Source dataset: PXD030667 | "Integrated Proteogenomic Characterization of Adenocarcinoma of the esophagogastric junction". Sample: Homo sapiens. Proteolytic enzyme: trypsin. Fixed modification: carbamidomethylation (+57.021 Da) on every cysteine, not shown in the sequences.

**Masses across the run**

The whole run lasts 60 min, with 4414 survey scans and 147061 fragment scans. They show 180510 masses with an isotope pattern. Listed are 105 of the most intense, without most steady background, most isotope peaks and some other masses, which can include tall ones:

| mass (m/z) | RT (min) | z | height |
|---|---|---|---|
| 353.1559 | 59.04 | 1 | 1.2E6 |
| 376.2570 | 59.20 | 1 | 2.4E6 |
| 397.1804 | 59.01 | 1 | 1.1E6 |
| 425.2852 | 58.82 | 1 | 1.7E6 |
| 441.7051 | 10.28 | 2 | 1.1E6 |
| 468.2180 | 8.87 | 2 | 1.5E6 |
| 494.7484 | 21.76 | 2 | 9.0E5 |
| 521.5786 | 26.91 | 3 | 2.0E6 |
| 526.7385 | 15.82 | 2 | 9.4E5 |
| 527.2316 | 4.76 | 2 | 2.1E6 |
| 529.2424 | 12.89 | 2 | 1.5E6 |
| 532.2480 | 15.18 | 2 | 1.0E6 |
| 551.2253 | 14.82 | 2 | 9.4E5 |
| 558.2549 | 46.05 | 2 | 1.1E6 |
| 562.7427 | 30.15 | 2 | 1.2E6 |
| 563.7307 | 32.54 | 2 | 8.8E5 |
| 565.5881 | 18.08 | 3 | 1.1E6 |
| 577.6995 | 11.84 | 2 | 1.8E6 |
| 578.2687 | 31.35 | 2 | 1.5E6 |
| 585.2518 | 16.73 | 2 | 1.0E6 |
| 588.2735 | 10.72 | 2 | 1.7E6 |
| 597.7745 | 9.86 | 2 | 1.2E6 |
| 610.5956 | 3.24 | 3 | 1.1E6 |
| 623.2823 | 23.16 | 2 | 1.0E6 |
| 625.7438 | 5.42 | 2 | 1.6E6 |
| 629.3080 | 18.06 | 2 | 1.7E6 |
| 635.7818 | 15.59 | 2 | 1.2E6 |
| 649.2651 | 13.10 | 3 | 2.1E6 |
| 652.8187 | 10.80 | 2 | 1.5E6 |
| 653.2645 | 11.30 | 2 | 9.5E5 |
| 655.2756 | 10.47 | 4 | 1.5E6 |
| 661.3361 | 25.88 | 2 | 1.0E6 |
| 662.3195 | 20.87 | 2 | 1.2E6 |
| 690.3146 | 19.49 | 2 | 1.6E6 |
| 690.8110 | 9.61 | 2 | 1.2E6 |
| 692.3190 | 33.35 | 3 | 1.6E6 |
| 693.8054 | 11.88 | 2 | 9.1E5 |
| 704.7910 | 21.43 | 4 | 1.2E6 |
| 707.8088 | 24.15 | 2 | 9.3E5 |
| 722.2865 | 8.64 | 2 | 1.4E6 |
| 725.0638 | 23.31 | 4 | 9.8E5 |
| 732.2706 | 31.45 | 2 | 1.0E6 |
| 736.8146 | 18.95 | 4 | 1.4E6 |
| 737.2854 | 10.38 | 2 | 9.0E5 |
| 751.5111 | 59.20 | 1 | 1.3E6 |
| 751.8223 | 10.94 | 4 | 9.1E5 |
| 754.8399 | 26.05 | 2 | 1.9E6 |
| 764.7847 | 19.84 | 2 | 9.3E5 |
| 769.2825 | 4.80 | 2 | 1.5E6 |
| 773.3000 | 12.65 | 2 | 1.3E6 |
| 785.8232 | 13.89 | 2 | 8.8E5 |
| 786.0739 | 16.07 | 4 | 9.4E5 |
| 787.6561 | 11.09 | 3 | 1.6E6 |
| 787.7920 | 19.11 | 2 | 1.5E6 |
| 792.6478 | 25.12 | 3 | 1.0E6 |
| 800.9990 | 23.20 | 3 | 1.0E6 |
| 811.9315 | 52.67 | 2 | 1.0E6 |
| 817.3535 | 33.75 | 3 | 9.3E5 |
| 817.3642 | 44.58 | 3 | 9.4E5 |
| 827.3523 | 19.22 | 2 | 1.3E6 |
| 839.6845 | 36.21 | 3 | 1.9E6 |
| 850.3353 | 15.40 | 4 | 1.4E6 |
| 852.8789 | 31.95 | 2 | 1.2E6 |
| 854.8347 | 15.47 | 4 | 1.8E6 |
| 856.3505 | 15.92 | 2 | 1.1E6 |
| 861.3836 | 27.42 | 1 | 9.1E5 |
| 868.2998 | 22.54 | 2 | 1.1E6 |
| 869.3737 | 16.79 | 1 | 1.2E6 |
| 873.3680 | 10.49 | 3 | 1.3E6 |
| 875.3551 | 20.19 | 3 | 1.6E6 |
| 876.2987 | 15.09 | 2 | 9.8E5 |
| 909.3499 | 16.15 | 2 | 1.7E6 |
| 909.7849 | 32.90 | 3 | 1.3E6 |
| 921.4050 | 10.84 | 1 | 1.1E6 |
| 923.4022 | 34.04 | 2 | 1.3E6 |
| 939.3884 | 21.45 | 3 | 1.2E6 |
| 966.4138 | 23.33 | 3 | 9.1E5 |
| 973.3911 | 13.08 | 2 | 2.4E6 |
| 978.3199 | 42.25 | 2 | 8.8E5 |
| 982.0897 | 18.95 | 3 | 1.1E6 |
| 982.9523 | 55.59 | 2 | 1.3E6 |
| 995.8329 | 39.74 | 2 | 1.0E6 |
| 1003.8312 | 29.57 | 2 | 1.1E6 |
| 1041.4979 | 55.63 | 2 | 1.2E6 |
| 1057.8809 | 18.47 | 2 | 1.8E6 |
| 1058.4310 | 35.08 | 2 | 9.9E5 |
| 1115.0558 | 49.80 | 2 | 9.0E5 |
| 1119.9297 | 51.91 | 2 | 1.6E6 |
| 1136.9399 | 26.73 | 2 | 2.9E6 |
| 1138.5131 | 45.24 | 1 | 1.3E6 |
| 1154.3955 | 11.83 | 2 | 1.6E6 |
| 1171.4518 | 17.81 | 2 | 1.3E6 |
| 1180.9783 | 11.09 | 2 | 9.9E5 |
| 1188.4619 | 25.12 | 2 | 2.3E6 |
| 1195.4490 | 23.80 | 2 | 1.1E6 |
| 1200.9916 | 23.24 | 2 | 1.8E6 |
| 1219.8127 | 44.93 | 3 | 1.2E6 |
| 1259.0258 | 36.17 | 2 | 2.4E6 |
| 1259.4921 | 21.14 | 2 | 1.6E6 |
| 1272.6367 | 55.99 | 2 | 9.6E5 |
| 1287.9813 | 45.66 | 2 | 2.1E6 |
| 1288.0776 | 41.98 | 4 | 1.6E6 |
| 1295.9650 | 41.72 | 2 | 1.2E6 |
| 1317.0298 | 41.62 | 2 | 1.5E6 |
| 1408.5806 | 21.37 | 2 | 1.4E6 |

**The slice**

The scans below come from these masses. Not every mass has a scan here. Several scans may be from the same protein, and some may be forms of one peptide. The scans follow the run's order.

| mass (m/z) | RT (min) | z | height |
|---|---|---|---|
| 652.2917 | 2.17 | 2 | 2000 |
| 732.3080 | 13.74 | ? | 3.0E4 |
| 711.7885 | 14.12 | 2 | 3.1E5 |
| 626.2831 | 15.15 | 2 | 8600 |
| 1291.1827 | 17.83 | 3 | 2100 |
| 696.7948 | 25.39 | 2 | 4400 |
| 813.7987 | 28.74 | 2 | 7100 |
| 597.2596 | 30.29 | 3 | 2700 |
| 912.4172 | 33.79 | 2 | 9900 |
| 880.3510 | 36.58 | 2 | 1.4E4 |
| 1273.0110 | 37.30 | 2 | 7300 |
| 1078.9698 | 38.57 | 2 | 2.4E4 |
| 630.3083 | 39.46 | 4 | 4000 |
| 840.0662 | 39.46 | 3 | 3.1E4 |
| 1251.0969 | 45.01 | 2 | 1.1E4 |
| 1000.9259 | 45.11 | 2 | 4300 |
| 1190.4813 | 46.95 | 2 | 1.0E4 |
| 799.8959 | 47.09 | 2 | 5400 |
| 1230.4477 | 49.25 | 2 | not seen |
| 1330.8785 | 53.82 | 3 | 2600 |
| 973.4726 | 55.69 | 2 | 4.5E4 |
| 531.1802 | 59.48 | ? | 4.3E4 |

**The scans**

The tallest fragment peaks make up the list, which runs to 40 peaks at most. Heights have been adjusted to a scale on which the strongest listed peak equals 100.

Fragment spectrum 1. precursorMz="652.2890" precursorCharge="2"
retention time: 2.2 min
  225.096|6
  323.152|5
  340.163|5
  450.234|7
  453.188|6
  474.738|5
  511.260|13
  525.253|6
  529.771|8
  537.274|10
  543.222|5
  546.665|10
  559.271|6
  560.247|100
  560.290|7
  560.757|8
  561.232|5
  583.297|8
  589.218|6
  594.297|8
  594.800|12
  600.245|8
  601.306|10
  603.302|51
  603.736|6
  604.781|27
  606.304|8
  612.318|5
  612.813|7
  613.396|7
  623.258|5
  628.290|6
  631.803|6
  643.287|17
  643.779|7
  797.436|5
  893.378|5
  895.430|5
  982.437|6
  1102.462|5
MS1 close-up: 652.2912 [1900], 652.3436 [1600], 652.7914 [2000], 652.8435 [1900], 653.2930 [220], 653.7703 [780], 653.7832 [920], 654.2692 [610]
Labelled peaks: 982.44: y8, 560.25: y9 2+, 537.27: b5, 797.44: y7-H3PO4, 1102.46: y9-NH3, 511.26: y9-H3PO4 2+, 606.30: b6-H3PO4, 603.30: parent-H3PO4 2+, 643.29: parent-H2O 2+, 643.78: parent-NH3 2+, 225.10: int. HS
Best match: SPHSKS[+79.9663]PAEQR (prob. 98%)
From: Serine/threonine-protein kinase A-Raf (ARAF, P10398)

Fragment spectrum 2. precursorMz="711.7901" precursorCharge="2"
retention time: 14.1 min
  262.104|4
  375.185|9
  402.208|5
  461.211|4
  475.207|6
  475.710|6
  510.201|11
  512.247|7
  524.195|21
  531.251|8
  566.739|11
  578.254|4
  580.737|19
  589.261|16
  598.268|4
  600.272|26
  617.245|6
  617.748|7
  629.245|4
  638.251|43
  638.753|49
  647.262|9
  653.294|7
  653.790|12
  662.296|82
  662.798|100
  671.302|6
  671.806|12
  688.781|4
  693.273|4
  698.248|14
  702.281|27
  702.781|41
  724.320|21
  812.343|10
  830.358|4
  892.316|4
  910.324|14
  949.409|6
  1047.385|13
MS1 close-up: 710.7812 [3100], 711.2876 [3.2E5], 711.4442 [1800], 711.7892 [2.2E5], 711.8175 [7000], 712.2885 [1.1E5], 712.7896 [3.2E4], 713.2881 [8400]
Labelled peaks: -
Best match: no reliable match

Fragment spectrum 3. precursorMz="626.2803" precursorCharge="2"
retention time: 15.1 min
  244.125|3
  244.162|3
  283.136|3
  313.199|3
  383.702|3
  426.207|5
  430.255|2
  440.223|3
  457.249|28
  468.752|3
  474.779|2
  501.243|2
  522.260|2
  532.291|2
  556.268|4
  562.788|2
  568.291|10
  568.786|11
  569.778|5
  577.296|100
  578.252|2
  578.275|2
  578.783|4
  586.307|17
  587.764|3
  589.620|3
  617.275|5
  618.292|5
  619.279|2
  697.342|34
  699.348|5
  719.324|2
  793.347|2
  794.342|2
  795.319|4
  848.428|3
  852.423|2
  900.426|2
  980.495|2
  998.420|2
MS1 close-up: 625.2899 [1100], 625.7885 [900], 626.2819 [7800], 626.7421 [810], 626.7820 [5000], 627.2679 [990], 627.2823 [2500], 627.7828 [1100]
Labelled peaks: 457.25: y4, 998.42: y8, 795.32: b6, 440.22: y4-NH3, 719.32: y6-H2O, 900.43: y8-H3PO4, 697.34: b6-H3PO4, 426.21: b8-H3PO4 2+, 577.30: parent-H3PO4 2+, 617.28: parent-H2O 2+
Best match: RPCTIS[+79.9663]PGQR (prob. 85%)
From: Protein CBFA2T1 (RUNX1T1, Q06455)

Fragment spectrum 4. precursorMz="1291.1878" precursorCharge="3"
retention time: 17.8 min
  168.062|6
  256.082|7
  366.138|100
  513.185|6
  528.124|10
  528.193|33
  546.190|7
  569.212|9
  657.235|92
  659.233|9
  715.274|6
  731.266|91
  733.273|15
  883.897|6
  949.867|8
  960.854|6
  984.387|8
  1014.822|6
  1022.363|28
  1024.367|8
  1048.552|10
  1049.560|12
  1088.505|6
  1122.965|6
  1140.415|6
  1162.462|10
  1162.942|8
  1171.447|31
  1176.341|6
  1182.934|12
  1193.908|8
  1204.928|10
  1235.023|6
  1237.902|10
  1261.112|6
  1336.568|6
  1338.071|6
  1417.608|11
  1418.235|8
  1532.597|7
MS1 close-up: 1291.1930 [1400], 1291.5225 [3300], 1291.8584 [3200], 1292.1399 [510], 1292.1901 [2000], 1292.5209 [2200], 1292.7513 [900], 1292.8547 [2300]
Labelled peaks: -
Best match: unassigned

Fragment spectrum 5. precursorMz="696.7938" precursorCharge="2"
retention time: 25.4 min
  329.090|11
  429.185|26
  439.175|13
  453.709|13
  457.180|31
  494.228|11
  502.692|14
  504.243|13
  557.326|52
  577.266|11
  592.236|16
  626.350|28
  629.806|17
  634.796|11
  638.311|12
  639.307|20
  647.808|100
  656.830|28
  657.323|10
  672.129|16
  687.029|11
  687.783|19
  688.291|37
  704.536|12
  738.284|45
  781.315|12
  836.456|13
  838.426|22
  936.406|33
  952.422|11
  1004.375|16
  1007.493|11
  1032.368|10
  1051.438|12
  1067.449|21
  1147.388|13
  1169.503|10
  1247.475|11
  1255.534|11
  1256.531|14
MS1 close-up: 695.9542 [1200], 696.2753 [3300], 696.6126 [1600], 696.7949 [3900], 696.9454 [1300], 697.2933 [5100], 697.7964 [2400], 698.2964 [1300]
Labelled peaks: 557.33: y5, 936.41: y8, 1067.45: y9, 1255.53: y11, 457.18: b4, 1032.37: b9, 626.35: y6-H3PO4, 838.43: y8-H3PO4, 439.18: b4-H2O, 738.28: b7-H3PO4, 647.81: parent-H3PO4 2+, 687.78: parent-H2O 2+, 688.29: parent-NH3 2+, 1256.53: y11 iso1
Best match: HSTMPDS[+79.9663]PVDVK (prob. 99%)
From: Protein CBFA2T1 (RUNX1T1, Q06455)

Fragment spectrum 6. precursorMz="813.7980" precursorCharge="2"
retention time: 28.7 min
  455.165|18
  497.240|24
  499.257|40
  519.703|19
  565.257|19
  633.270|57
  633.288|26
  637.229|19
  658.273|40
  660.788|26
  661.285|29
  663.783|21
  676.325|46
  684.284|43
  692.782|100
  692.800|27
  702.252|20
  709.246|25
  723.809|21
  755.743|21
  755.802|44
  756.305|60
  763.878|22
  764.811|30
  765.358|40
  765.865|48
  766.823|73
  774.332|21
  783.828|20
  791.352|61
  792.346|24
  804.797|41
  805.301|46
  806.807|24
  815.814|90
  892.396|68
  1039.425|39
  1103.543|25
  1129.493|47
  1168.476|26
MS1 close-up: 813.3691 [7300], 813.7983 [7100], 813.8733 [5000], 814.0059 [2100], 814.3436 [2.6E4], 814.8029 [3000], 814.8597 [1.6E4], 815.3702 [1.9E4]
Labelled peaks: 676.33: y6, 791.35: y7, 892.40: y8, 1039.43: y9, 1168.48: y10, 658.27: y11 2+, 774.33: y7-NH3, 692.78: y12-H3PO4 2+, 637.23: b6-H3PO4, 764.81: parent-H3PO4 2+, 804.80: parent-H2O 2+, 805.30: parent-H2O 2+ iso1
Best match: GSS[+79.9663]FEM[+15.9949]TDDDSAIR (prob. 85%); or GS[+79.9663]SFEM[+15.9949]TDDDSAIR (prob. 15%)
Localization is not certain.
From: ATP-dependent RNA helicase DHX30 (DHX30, Q7L2E3)

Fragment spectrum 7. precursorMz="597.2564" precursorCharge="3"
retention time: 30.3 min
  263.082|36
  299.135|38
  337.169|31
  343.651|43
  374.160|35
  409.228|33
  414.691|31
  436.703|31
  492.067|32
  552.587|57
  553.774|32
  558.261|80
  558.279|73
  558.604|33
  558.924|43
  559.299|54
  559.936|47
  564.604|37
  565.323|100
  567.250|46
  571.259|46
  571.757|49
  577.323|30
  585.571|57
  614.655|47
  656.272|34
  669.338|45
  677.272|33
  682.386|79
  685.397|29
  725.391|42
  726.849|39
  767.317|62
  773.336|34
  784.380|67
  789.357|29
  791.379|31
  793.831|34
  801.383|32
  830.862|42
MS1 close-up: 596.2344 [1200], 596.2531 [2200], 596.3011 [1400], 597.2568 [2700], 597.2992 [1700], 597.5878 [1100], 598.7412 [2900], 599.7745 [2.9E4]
Labelled peaks: 656.27: y6, 830.86: y14 2+, 567.25: b4, 337.17: y7-H3PO4 2+, 801.38: y8-H3PO4, 343.65: b5-H2O 2+, 773.34: b6-H2O, 436.70: b7-H2O 2+
Best match: QQFYHSVQDLS[+79.9663]GGSR selected as M+1 (prob. 35%); or QQFYHS[+79.9663]VQDLSGGSR selected as M+1 (prob. 10%); or SSPSTGS[+79.9663]LDSGNESKEK (prob. 10%); or QQFYHSVQDLSGGS[+79.9663]R selected as M+1 (prob. 10%)
From: Serine/threonine-protein kinase A-Raf (ARAF, P10398), if the peptide is right

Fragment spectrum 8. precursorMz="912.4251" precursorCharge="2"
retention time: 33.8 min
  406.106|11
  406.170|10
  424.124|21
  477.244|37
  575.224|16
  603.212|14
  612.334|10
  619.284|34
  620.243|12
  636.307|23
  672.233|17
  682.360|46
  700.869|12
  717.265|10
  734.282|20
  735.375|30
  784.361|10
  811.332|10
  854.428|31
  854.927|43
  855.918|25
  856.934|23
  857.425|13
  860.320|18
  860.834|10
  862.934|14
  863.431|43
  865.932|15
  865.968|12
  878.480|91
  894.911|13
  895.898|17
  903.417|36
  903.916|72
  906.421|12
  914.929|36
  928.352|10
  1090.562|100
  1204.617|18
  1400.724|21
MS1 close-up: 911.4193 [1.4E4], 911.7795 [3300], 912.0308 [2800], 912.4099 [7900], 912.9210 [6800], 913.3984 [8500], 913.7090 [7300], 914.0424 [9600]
Labelled peaks: 682.36: y6, 878.48: y8, 1090.56: y10, 1204.62: y11, 1400.72: y13, 700.87: y13 2+, 784.36: y14 2+, 424.12: b3, 620.24: b5, 734.28: b6, 735.38: y14-H3PO4 2+, 406.11: b3-H2O, 603.21: b5-NH3, 636.31: b6-H3PO4, 717.27: b6-NH3, 928.35: b8-H2O, 863.43: parent-H3PO4 2+, 903.42: parent-H2O 2+, 903.92: parent-NH3 2+
Best match: QQS[+79.9663]PVNPDPVALDAHR (prob. 90%)
From: Protein CBFA2T1 (RUNX1T1, Q06455)

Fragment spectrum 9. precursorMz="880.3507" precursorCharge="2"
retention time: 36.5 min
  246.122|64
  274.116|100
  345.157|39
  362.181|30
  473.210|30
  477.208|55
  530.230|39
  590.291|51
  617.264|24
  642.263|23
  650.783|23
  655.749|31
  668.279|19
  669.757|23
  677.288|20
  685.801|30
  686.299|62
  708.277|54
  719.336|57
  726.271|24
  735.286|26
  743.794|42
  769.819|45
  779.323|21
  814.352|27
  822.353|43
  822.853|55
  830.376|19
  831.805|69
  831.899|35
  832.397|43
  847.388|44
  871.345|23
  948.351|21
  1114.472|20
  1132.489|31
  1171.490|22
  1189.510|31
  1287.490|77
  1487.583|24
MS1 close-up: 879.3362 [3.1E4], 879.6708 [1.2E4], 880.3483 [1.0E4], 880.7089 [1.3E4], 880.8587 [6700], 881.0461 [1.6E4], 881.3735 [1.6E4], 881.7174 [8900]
Labelled peaks: 477.21: y4, 590.29: y5, 719.34: y6, 847.39: y7, 1287.49: y11, 708.28: y12 2+, 743.79: y13 2+, 274.12: b2, 345.16: b3, 473.21: b4, 530.23: b5, 617.26: b6, 830.38: y7-NH3, 1132.49: y10-H3PO4, 1189.51: y11-H3PO4, 735.29: y13-NH3 2+, 686.30: b7-H3PO4, 246.12: a2, 871.35: parent-H2O 2+
Best match: SWAQGSS[+79.9663]EQELHYAS (prob. 85%); or SWAQGS[+79.9663]SEQELHYAS (prob. 10%)
Localization is not certain.
From: Leukocyte-specific transcript 1 protein (LST1, O00453)

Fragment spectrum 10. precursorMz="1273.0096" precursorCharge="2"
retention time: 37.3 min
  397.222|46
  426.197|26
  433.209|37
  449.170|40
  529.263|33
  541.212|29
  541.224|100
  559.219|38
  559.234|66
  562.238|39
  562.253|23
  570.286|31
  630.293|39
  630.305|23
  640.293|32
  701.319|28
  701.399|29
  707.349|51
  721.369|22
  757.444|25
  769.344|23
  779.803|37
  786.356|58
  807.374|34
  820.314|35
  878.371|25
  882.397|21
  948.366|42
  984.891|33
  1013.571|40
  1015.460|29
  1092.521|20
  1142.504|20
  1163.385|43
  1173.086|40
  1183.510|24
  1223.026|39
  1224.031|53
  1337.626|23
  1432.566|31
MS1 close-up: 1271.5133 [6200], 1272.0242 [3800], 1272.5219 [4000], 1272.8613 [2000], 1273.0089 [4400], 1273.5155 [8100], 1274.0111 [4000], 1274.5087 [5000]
Labelled peaks: 433.21: y3, 562.25: y4, 559.23: b6, 786.36: b8, 1015.46: b11, 1432.57: y12-H3PO4, 984.89: y17-H2O 2+, 426.20: b5-H2O, 541.22: b6-H2O, 640.29: b7-H2O, 769.34: b8-NH3, 1224.03: parent-H3PO4 2+
Best match: ESGGLDVQGTAGS[+79.9663]LDEEEEEEER (prob. 60%)
From: EF-hand calcium-binding domain-containing protein 4A (CRACR2B, Q8N4Y2), if the peptide is right

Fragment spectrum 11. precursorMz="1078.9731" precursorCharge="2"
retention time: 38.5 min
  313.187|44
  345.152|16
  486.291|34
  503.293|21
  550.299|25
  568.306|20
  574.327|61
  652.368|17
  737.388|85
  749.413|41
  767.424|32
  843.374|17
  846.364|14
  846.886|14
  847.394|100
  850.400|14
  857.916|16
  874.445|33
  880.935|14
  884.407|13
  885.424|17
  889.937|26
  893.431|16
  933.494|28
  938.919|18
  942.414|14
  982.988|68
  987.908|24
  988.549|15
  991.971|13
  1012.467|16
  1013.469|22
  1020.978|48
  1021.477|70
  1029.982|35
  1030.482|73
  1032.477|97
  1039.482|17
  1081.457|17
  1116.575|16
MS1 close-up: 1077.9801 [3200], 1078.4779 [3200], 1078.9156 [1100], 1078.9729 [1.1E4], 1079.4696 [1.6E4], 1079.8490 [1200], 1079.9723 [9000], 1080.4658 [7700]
Compared with scan 9, the neutral mass is about 397.24 Da heavier. Shared peaks include scan 9's b3. Moved by the same mass, divided by the ion's charge: scan 9's y4 to 874.45 (y7 here), y6 to 1116.58 (y9 here), y13 2+ to 942.41 (y16 2+ here).
Labelled peaks: 503.29: y4, 574.33: y5, 737.39: y6, 874.45: y7, 1116.58: y9, 942.41: y16 2+, 345.15: b3, 857.92: y15-H3PO4 2+, 893.43: y16-H3PO4 2+, 1029.98: parent-H3PO4 2+, 1030.48: parent-H3PO4 2+ iso1
Best match: SWAQGSS[+79.9663]EQELHYASLQR (prob. 65%); or SWAQGS[+79.9663]SEQELHYASLQR (prob. 25%)
Localization is not certain.
From: Leukocyte-specific transcript 1 protein (LST1, O00453)

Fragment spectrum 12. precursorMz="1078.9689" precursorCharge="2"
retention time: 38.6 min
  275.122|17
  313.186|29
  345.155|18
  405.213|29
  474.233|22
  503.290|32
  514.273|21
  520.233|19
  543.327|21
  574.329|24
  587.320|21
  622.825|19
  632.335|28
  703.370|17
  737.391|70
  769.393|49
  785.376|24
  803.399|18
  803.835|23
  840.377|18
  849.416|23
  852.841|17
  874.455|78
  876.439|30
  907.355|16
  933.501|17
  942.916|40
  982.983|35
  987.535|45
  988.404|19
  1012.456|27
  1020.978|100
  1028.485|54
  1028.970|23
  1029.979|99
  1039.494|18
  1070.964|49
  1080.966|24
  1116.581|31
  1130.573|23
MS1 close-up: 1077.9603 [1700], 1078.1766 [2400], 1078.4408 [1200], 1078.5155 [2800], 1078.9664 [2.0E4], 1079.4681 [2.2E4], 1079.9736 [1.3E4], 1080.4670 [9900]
Against scan 9, the neutral mass is about 397.24 Da heavier. Shared peaks include that scan's b3. Moved by the same mass: scan 9's y4 to 874.46 (y7 here), y5 to 987.54 (y8 here), y6 to 1116.58 (y9 here).
Labelled peaks: 503.29: y4, 574.33: y5, 737.39: y6, 874.46: y7, 987.54: y8, 1116.58: y9, 622.83: y10 2+, 345.16: b3, 942.92: b17-H3PO4 2+, 1029.98: parent-H3PO4 2+
Best match: SWAQGSS[+79.9663]EQELHYASLQR (prob. 60%); or SWAQGS[+79.9663]SEQELHYASLQR (prob. 25%); or S[+79.9663]WAQGSSEQELHYASLQR (prob. 10%)
Localization is not certain.
From: Leukocyte-specific transcript 1 protein (LST1, O00453)

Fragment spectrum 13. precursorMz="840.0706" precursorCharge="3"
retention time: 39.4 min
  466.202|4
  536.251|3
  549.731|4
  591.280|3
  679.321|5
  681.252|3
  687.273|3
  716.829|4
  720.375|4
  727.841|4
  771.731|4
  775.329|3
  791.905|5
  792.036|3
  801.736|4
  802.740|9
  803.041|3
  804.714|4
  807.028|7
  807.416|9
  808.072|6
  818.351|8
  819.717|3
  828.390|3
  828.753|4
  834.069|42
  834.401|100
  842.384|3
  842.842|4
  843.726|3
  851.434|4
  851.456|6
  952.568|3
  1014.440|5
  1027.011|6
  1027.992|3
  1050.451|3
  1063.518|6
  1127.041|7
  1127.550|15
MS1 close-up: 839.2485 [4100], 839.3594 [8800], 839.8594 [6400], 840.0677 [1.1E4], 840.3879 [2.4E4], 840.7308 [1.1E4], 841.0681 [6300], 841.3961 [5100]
Labelled peaks: 818.35: y7, 1027.01: y18 2+, 1127.04: y20 2+, 466.20: b4, 720.38: y7-H3PO4, 1127.55: y10-H2O, 791.91: b14-NH3 2+, 807.42: parent-H3PO4 3+, 834.07: parent-H2O 3+, 834.40: parent-NH3 3+
Best match: QHEAPSNRPLNELLTPQGPS[+79.9663]PR (prob. 60%)
From: Serine/threonine-protein kinase A-Raf (ARAF, P10398), if the peptide is right

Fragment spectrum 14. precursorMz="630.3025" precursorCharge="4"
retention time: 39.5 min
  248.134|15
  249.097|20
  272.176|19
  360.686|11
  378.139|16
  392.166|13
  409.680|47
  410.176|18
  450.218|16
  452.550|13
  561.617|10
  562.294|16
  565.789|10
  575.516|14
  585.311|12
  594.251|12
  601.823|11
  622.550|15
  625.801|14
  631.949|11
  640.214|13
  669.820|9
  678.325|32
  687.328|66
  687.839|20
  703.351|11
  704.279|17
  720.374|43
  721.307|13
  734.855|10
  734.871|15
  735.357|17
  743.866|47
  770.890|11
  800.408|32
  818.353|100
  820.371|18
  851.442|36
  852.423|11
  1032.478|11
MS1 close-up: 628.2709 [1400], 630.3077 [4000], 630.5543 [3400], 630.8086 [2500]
Labelled peaks: 272.18: y2, 721.31: y6, 818.35: y7, 409.68: y7 2+, 1032.48: y9, 565.79: b10 2+, 687.33: b12 2+, 743.87: b13 2+, 800.41: b14 2+, 248.13: y5-H3PO4 2+, 704.28: y6-NH3, 720.37: y7-H3PO4, 249.10: b2-NH3, 378.14: b3-NH3, 678.33: b12-H2O 2+, 734.87: b13-H2O 2+, 735.36: b13-NH3 2+, 625.80: parent-H2O 4+
Best match: QHEAPSNRPLNELLTPQGPS[+79.9663]PR (prob. 90%)
From: Serine/threonine-protein kinase A-Raf (ARAF, P10398)

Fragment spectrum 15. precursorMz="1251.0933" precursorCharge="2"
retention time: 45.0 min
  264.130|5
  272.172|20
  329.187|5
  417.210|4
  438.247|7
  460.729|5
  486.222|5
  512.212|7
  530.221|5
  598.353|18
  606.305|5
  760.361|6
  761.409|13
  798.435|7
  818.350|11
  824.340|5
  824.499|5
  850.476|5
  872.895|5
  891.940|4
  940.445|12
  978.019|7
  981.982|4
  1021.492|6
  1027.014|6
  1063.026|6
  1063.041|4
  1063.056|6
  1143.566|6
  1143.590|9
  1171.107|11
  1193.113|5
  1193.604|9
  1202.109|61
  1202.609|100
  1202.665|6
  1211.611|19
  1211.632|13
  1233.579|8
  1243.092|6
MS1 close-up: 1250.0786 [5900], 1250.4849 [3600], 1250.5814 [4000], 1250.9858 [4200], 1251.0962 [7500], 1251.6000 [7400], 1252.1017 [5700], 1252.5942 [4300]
Labelled peaks: 272.17: y2, 818.35: y7, 1027.01: y18 2+, 438.25: y4-H3PO4, 978.02: y18-H3PO4 2+, 1202.11: parent-H3PO4 2+, 1202.61: parent-H3PO4 2+ iso1
Best match: [-17.0265]-QHEAPSNRPLNELLTPQGPS[+79.9663]PR (prob. 60%)
From: Serine/threonine-protein kinase A-Raf (ARAF, P10398), if the peptide is right

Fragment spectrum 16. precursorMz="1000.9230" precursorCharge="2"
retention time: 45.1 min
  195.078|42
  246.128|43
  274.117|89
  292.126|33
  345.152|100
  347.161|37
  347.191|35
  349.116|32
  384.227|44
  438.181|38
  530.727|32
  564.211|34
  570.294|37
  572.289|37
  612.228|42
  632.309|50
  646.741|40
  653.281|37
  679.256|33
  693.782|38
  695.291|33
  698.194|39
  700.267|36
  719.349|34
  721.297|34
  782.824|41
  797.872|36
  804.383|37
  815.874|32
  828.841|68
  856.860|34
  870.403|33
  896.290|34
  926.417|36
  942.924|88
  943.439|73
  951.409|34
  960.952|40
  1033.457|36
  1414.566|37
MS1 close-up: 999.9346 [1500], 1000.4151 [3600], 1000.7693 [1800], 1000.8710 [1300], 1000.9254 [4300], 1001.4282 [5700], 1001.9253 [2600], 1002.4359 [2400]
Labelled peaks: -
Best match: no confident match

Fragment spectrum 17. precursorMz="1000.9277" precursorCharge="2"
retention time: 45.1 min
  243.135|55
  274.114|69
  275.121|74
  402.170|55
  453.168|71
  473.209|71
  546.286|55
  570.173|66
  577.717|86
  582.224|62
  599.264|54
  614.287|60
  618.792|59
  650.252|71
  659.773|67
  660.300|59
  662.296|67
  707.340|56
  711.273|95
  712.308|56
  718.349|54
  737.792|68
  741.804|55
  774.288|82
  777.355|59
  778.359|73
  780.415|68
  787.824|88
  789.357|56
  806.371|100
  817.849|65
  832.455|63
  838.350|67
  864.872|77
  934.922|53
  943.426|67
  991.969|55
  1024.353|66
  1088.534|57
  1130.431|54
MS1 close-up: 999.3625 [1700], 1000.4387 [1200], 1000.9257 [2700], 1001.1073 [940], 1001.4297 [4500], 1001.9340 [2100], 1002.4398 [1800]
Labelled peaks: 718.35: y6, 1088.53: y9, 274.11: b2, 473.21: b4, 243.14: y2-NH3, 599.26: b6-H3PO4, 1024.35: b9-NH3
Best match: SWAQGS[+79.9663]SEQELHYASLQ (prob. 40%); or SWAQGSS[+79.9663]EQELHYASLQ (prob. 10%)
Localization is not certain.
From: Leukocyte-specific transcript 1 protein (LST1, O00453), if the peptide is right

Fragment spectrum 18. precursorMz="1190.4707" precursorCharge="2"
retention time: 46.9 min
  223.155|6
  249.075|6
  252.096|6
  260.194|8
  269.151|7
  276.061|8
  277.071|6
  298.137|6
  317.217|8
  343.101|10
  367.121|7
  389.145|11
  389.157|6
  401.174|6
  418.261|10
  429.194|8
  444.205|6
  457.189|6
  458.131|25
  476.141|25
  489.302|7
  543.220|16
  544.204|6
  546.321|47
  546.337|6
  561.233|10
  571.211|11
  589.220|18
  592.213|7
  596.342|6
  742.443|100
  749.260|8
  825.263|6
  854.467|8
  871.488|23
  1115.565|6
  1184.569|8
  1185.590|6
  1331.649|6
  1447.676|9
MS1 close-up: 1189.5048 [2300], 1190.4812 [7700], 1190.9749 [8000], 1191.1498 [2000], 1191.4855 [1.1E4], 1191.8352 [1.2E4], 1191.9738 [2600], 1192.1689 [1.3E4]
Labelled peaks: 260.19: y2, 317.22: y3, 418.26: y4, 489.30: y5, 546.32: y6, 742.44: y8, 871.49: y9, 1115.57: y11, 476.14: b4, 589.22: b5, 749.26: b6, 854.47: y9-NH3, 1184.57: y12-H3PO4, 1331.65: y13-H3PO4, 343.10: b3-H2O, 458.13: b4-H2O, 571.21: b5-H2O, 561.23: a5, 276.06: int. CD, 389.15: int. CDL
Best match: EACDLCSDFS[+79.9663]DEEPVGATGIK (prob. 95%)
From: DNA excision repair protein ERCC-6-like 2 (ERCC6L2, Q5T890)

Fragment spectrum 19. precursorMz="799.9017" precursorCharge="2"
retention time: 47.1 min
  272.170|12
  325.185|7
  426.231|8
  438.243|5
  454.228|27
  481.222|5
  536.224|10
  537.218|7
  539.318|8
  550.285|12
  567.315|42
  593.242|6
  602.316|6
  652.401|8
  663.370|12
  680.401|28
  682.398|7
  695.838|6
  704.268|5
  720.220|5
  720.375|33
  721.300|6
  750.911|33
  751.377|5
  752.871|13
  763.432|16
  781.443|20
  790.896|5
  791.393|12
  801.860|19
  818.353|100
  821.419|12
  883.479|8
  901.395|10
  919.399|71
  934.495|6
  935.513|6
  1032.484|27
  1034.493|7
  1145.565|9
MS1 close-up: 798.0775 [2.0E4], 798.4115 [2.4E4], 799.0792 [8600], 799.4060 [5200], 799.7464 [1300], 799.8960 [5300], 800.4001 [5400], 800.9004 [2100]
Relative to scan 14, the neutral mass is about 919.39 Da lighter. Shared peaks include that scan's y2, y6, y7 and y9.
Labelled peaks: 272.17: y2, 536.22: y4, 593.24: y5, 721.30: y6, 818.35: y7, 919.40: y8, 1032.48: y9, 1145.57: y10, 751.38: y13 2+, 325.19: b3, 454.23: b4, 567.32: b5, 680.40: b6, 781.44: b7, 438.24: y4-H3PO4, 704.27: y6-NH3, 720.38: y7-H3PO4, 821.42: y8-H3PO4, 901.40: y8-H2O, 550.29: b5-NH3, 663.37: b6-NH3, 763.43: b7-H2O, 426.23: a4, 539.32: a5, 652.40: a6, 750.91: parent-H3PO4 2+, 790.90: parent-H2O 2+
Best match: PLNELLTPQGPS[+79.9663]PR (prob. 99%)
From: Serine/threonine-protein kinase A-Raf (ARAF, P10398)

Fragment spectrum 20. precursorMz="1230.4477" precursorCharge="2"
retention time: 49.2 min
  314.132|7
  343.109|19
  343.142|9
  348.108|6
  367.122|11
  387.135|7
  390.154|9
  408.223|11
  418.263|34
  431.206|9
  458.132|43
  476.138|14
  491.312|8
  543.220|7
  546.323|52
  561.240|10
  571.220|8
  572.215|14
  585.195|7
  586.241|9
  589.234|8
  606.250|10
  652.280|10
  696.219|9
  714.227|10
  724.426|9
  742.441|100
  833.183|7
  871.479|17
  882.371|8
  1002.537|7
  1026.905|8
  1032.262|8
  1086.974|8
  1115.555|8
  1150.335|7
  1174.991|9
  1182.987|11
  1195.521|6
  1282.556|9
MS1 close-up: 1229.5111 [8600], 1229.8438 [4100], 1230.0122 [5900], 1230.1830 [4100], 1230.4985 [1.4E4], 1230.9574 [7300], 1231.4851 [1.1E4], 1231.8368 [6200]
Compared with scan 18, this peptide measures about 79.95 Da heavier. Shared peaks include that scan's b4, b5, y4, y6, y8, y9 and y11.
Labelled peaks: 418.26: y4, 546.32: y6, 742.44: y8, 871.48: y9, 1115.56: y11, 1282.56: y12, 476.14: b4, 589.23: b5, 724.43: y8-H2O, 343.11: b3-H2O, 458.13: b4-H2O, 571.22: b5-H2O
Best match: EACDLCS[+79.9663]DFS[+79.9663]DEEPVGATGIK (prob. 90%)
From: DNA excision repair protein ERCC-6-like 2 (ERCC6L2, Q5T890)

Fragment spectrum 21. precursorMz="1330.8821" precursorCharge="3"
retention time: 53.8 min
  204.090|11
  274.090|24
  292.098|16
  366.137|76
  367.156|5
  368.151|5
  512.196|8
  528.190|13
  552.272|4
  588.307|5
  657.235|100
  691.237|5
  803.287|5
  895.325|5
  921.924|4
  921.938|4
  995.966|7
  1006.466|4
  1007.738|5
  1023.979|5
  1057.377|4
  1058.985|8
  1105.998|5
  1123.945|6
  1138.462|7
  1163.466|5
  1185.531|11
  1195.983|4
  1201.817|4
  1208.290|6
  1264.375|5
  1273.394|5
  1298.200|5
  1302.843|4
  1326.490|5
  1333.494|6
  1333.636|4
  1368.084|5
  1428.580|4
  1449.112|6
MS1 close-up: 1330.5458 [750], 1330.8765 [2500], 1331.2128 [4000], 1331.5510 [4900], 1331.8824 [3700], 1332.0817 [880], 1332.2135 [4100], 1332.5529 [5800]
Labelled peaks: -
Best match: unassigned

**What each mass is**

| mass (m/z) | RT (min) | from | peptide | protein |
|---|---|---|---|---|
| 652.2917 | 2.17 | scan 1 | SPHSKS[+79.9663]PAEQR | ARAF |
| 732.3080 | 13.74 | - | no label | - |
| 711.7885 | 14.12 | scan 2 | no label | - |
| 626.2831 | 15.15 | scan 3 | RPCTIS[+79.9663]PGQR | RUNX1T1 |
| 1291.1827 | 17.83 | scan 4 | no label | - |
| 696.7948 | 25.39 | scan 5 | HSTMPDS[+79.9663]PVDVK | RUNX1T1 |
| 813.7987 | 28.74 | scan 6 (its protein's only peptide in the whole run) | GSS[+79.9663]FEM[+15.9949]TDDDSAIR (site uncertain) | DHX30 (rests on one peptide) |
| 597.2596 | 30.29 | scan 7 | QQFYHSVQDLS[+79.9663]GGSR selected as M+1 (only a guess) | ARAF, if the peptide is right |
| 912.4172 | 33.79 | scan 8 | QQS[+79.9663]PVNPDPVALDAHR | RUNX1T1 |
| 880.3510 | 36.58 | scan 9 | SWAQGSS[+79.9663]EQELHYAS (site uncertain) | LST1 |
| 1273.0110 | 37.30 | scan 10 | ESGGLDVQGTAGS[+79.9663]LDEEEEEEER (uncertain) | CRACR2B, if the peptide is right |
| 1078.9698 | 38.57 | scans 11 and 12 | SWAQGSS[+79.9663]EQELHYASLQR (site uncertain) | LST1 |
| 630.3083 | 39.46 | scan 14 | QHEAPSNRPLNELLTPQGPS[+79.9663]PR | ARAF |
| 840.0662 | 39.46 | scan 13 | QHEAPSNRPLNELLTPQGPS[+79.9663]PR (uncertain) | ARAF, if the peptide is right |
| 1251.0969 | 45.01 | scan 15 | [-17.0265]-QHEAPSNRPLNELLTPQGPS[+79.9663]PR (uncertain) | ARAF, if the peptide is right |
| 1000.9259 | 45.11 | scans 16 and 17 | SWAQGS[+79.9663]SEQELHYASLQ (only a guess) | LST1, if the peptide is right |
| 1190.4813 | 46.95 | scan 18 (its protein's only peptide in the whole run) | EACDLCSDFS[+79.9663]DEEPVGATGIK | ERCC6L2 (rests on one peptide) |
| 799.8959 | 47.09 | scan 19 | PLNELLTPQGPS[+79.9663]PR | ARAF |
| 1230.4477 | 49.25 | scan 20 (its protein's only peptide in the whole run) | EACDLCS[+79.9663]DFS[+79.9663]DEEPVGATGIK | ERCC6L2 (rests on one peptide) |
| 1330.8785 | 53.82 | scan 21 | no label | - |
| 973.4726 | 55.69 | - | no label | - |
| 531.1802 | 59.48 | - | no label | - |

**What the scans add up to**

- Scans 1, 14 and 19: 3 peptides of Serine/threonine-protein kinase A-Raf (ARAF, P10398). These scans cover residues 167-188 and 269-279 of its 606 residues. Scans 7, 13 and 15 may belong here too.
- Scans 3, 5 and 8: 3 peptides of Protein CBFA2T1 (RUNX1T1, Q06455). These scans cover residues 35-46, 266-275 and 415-430 of its 604 residues.
- Scans 9, 11 and 12: 2 peptides of Leukocyte-specific transcript 1 protein (LST1, O00453). These scans cover residues 44-61 of its 97 residues. Scan 17 may belong here too.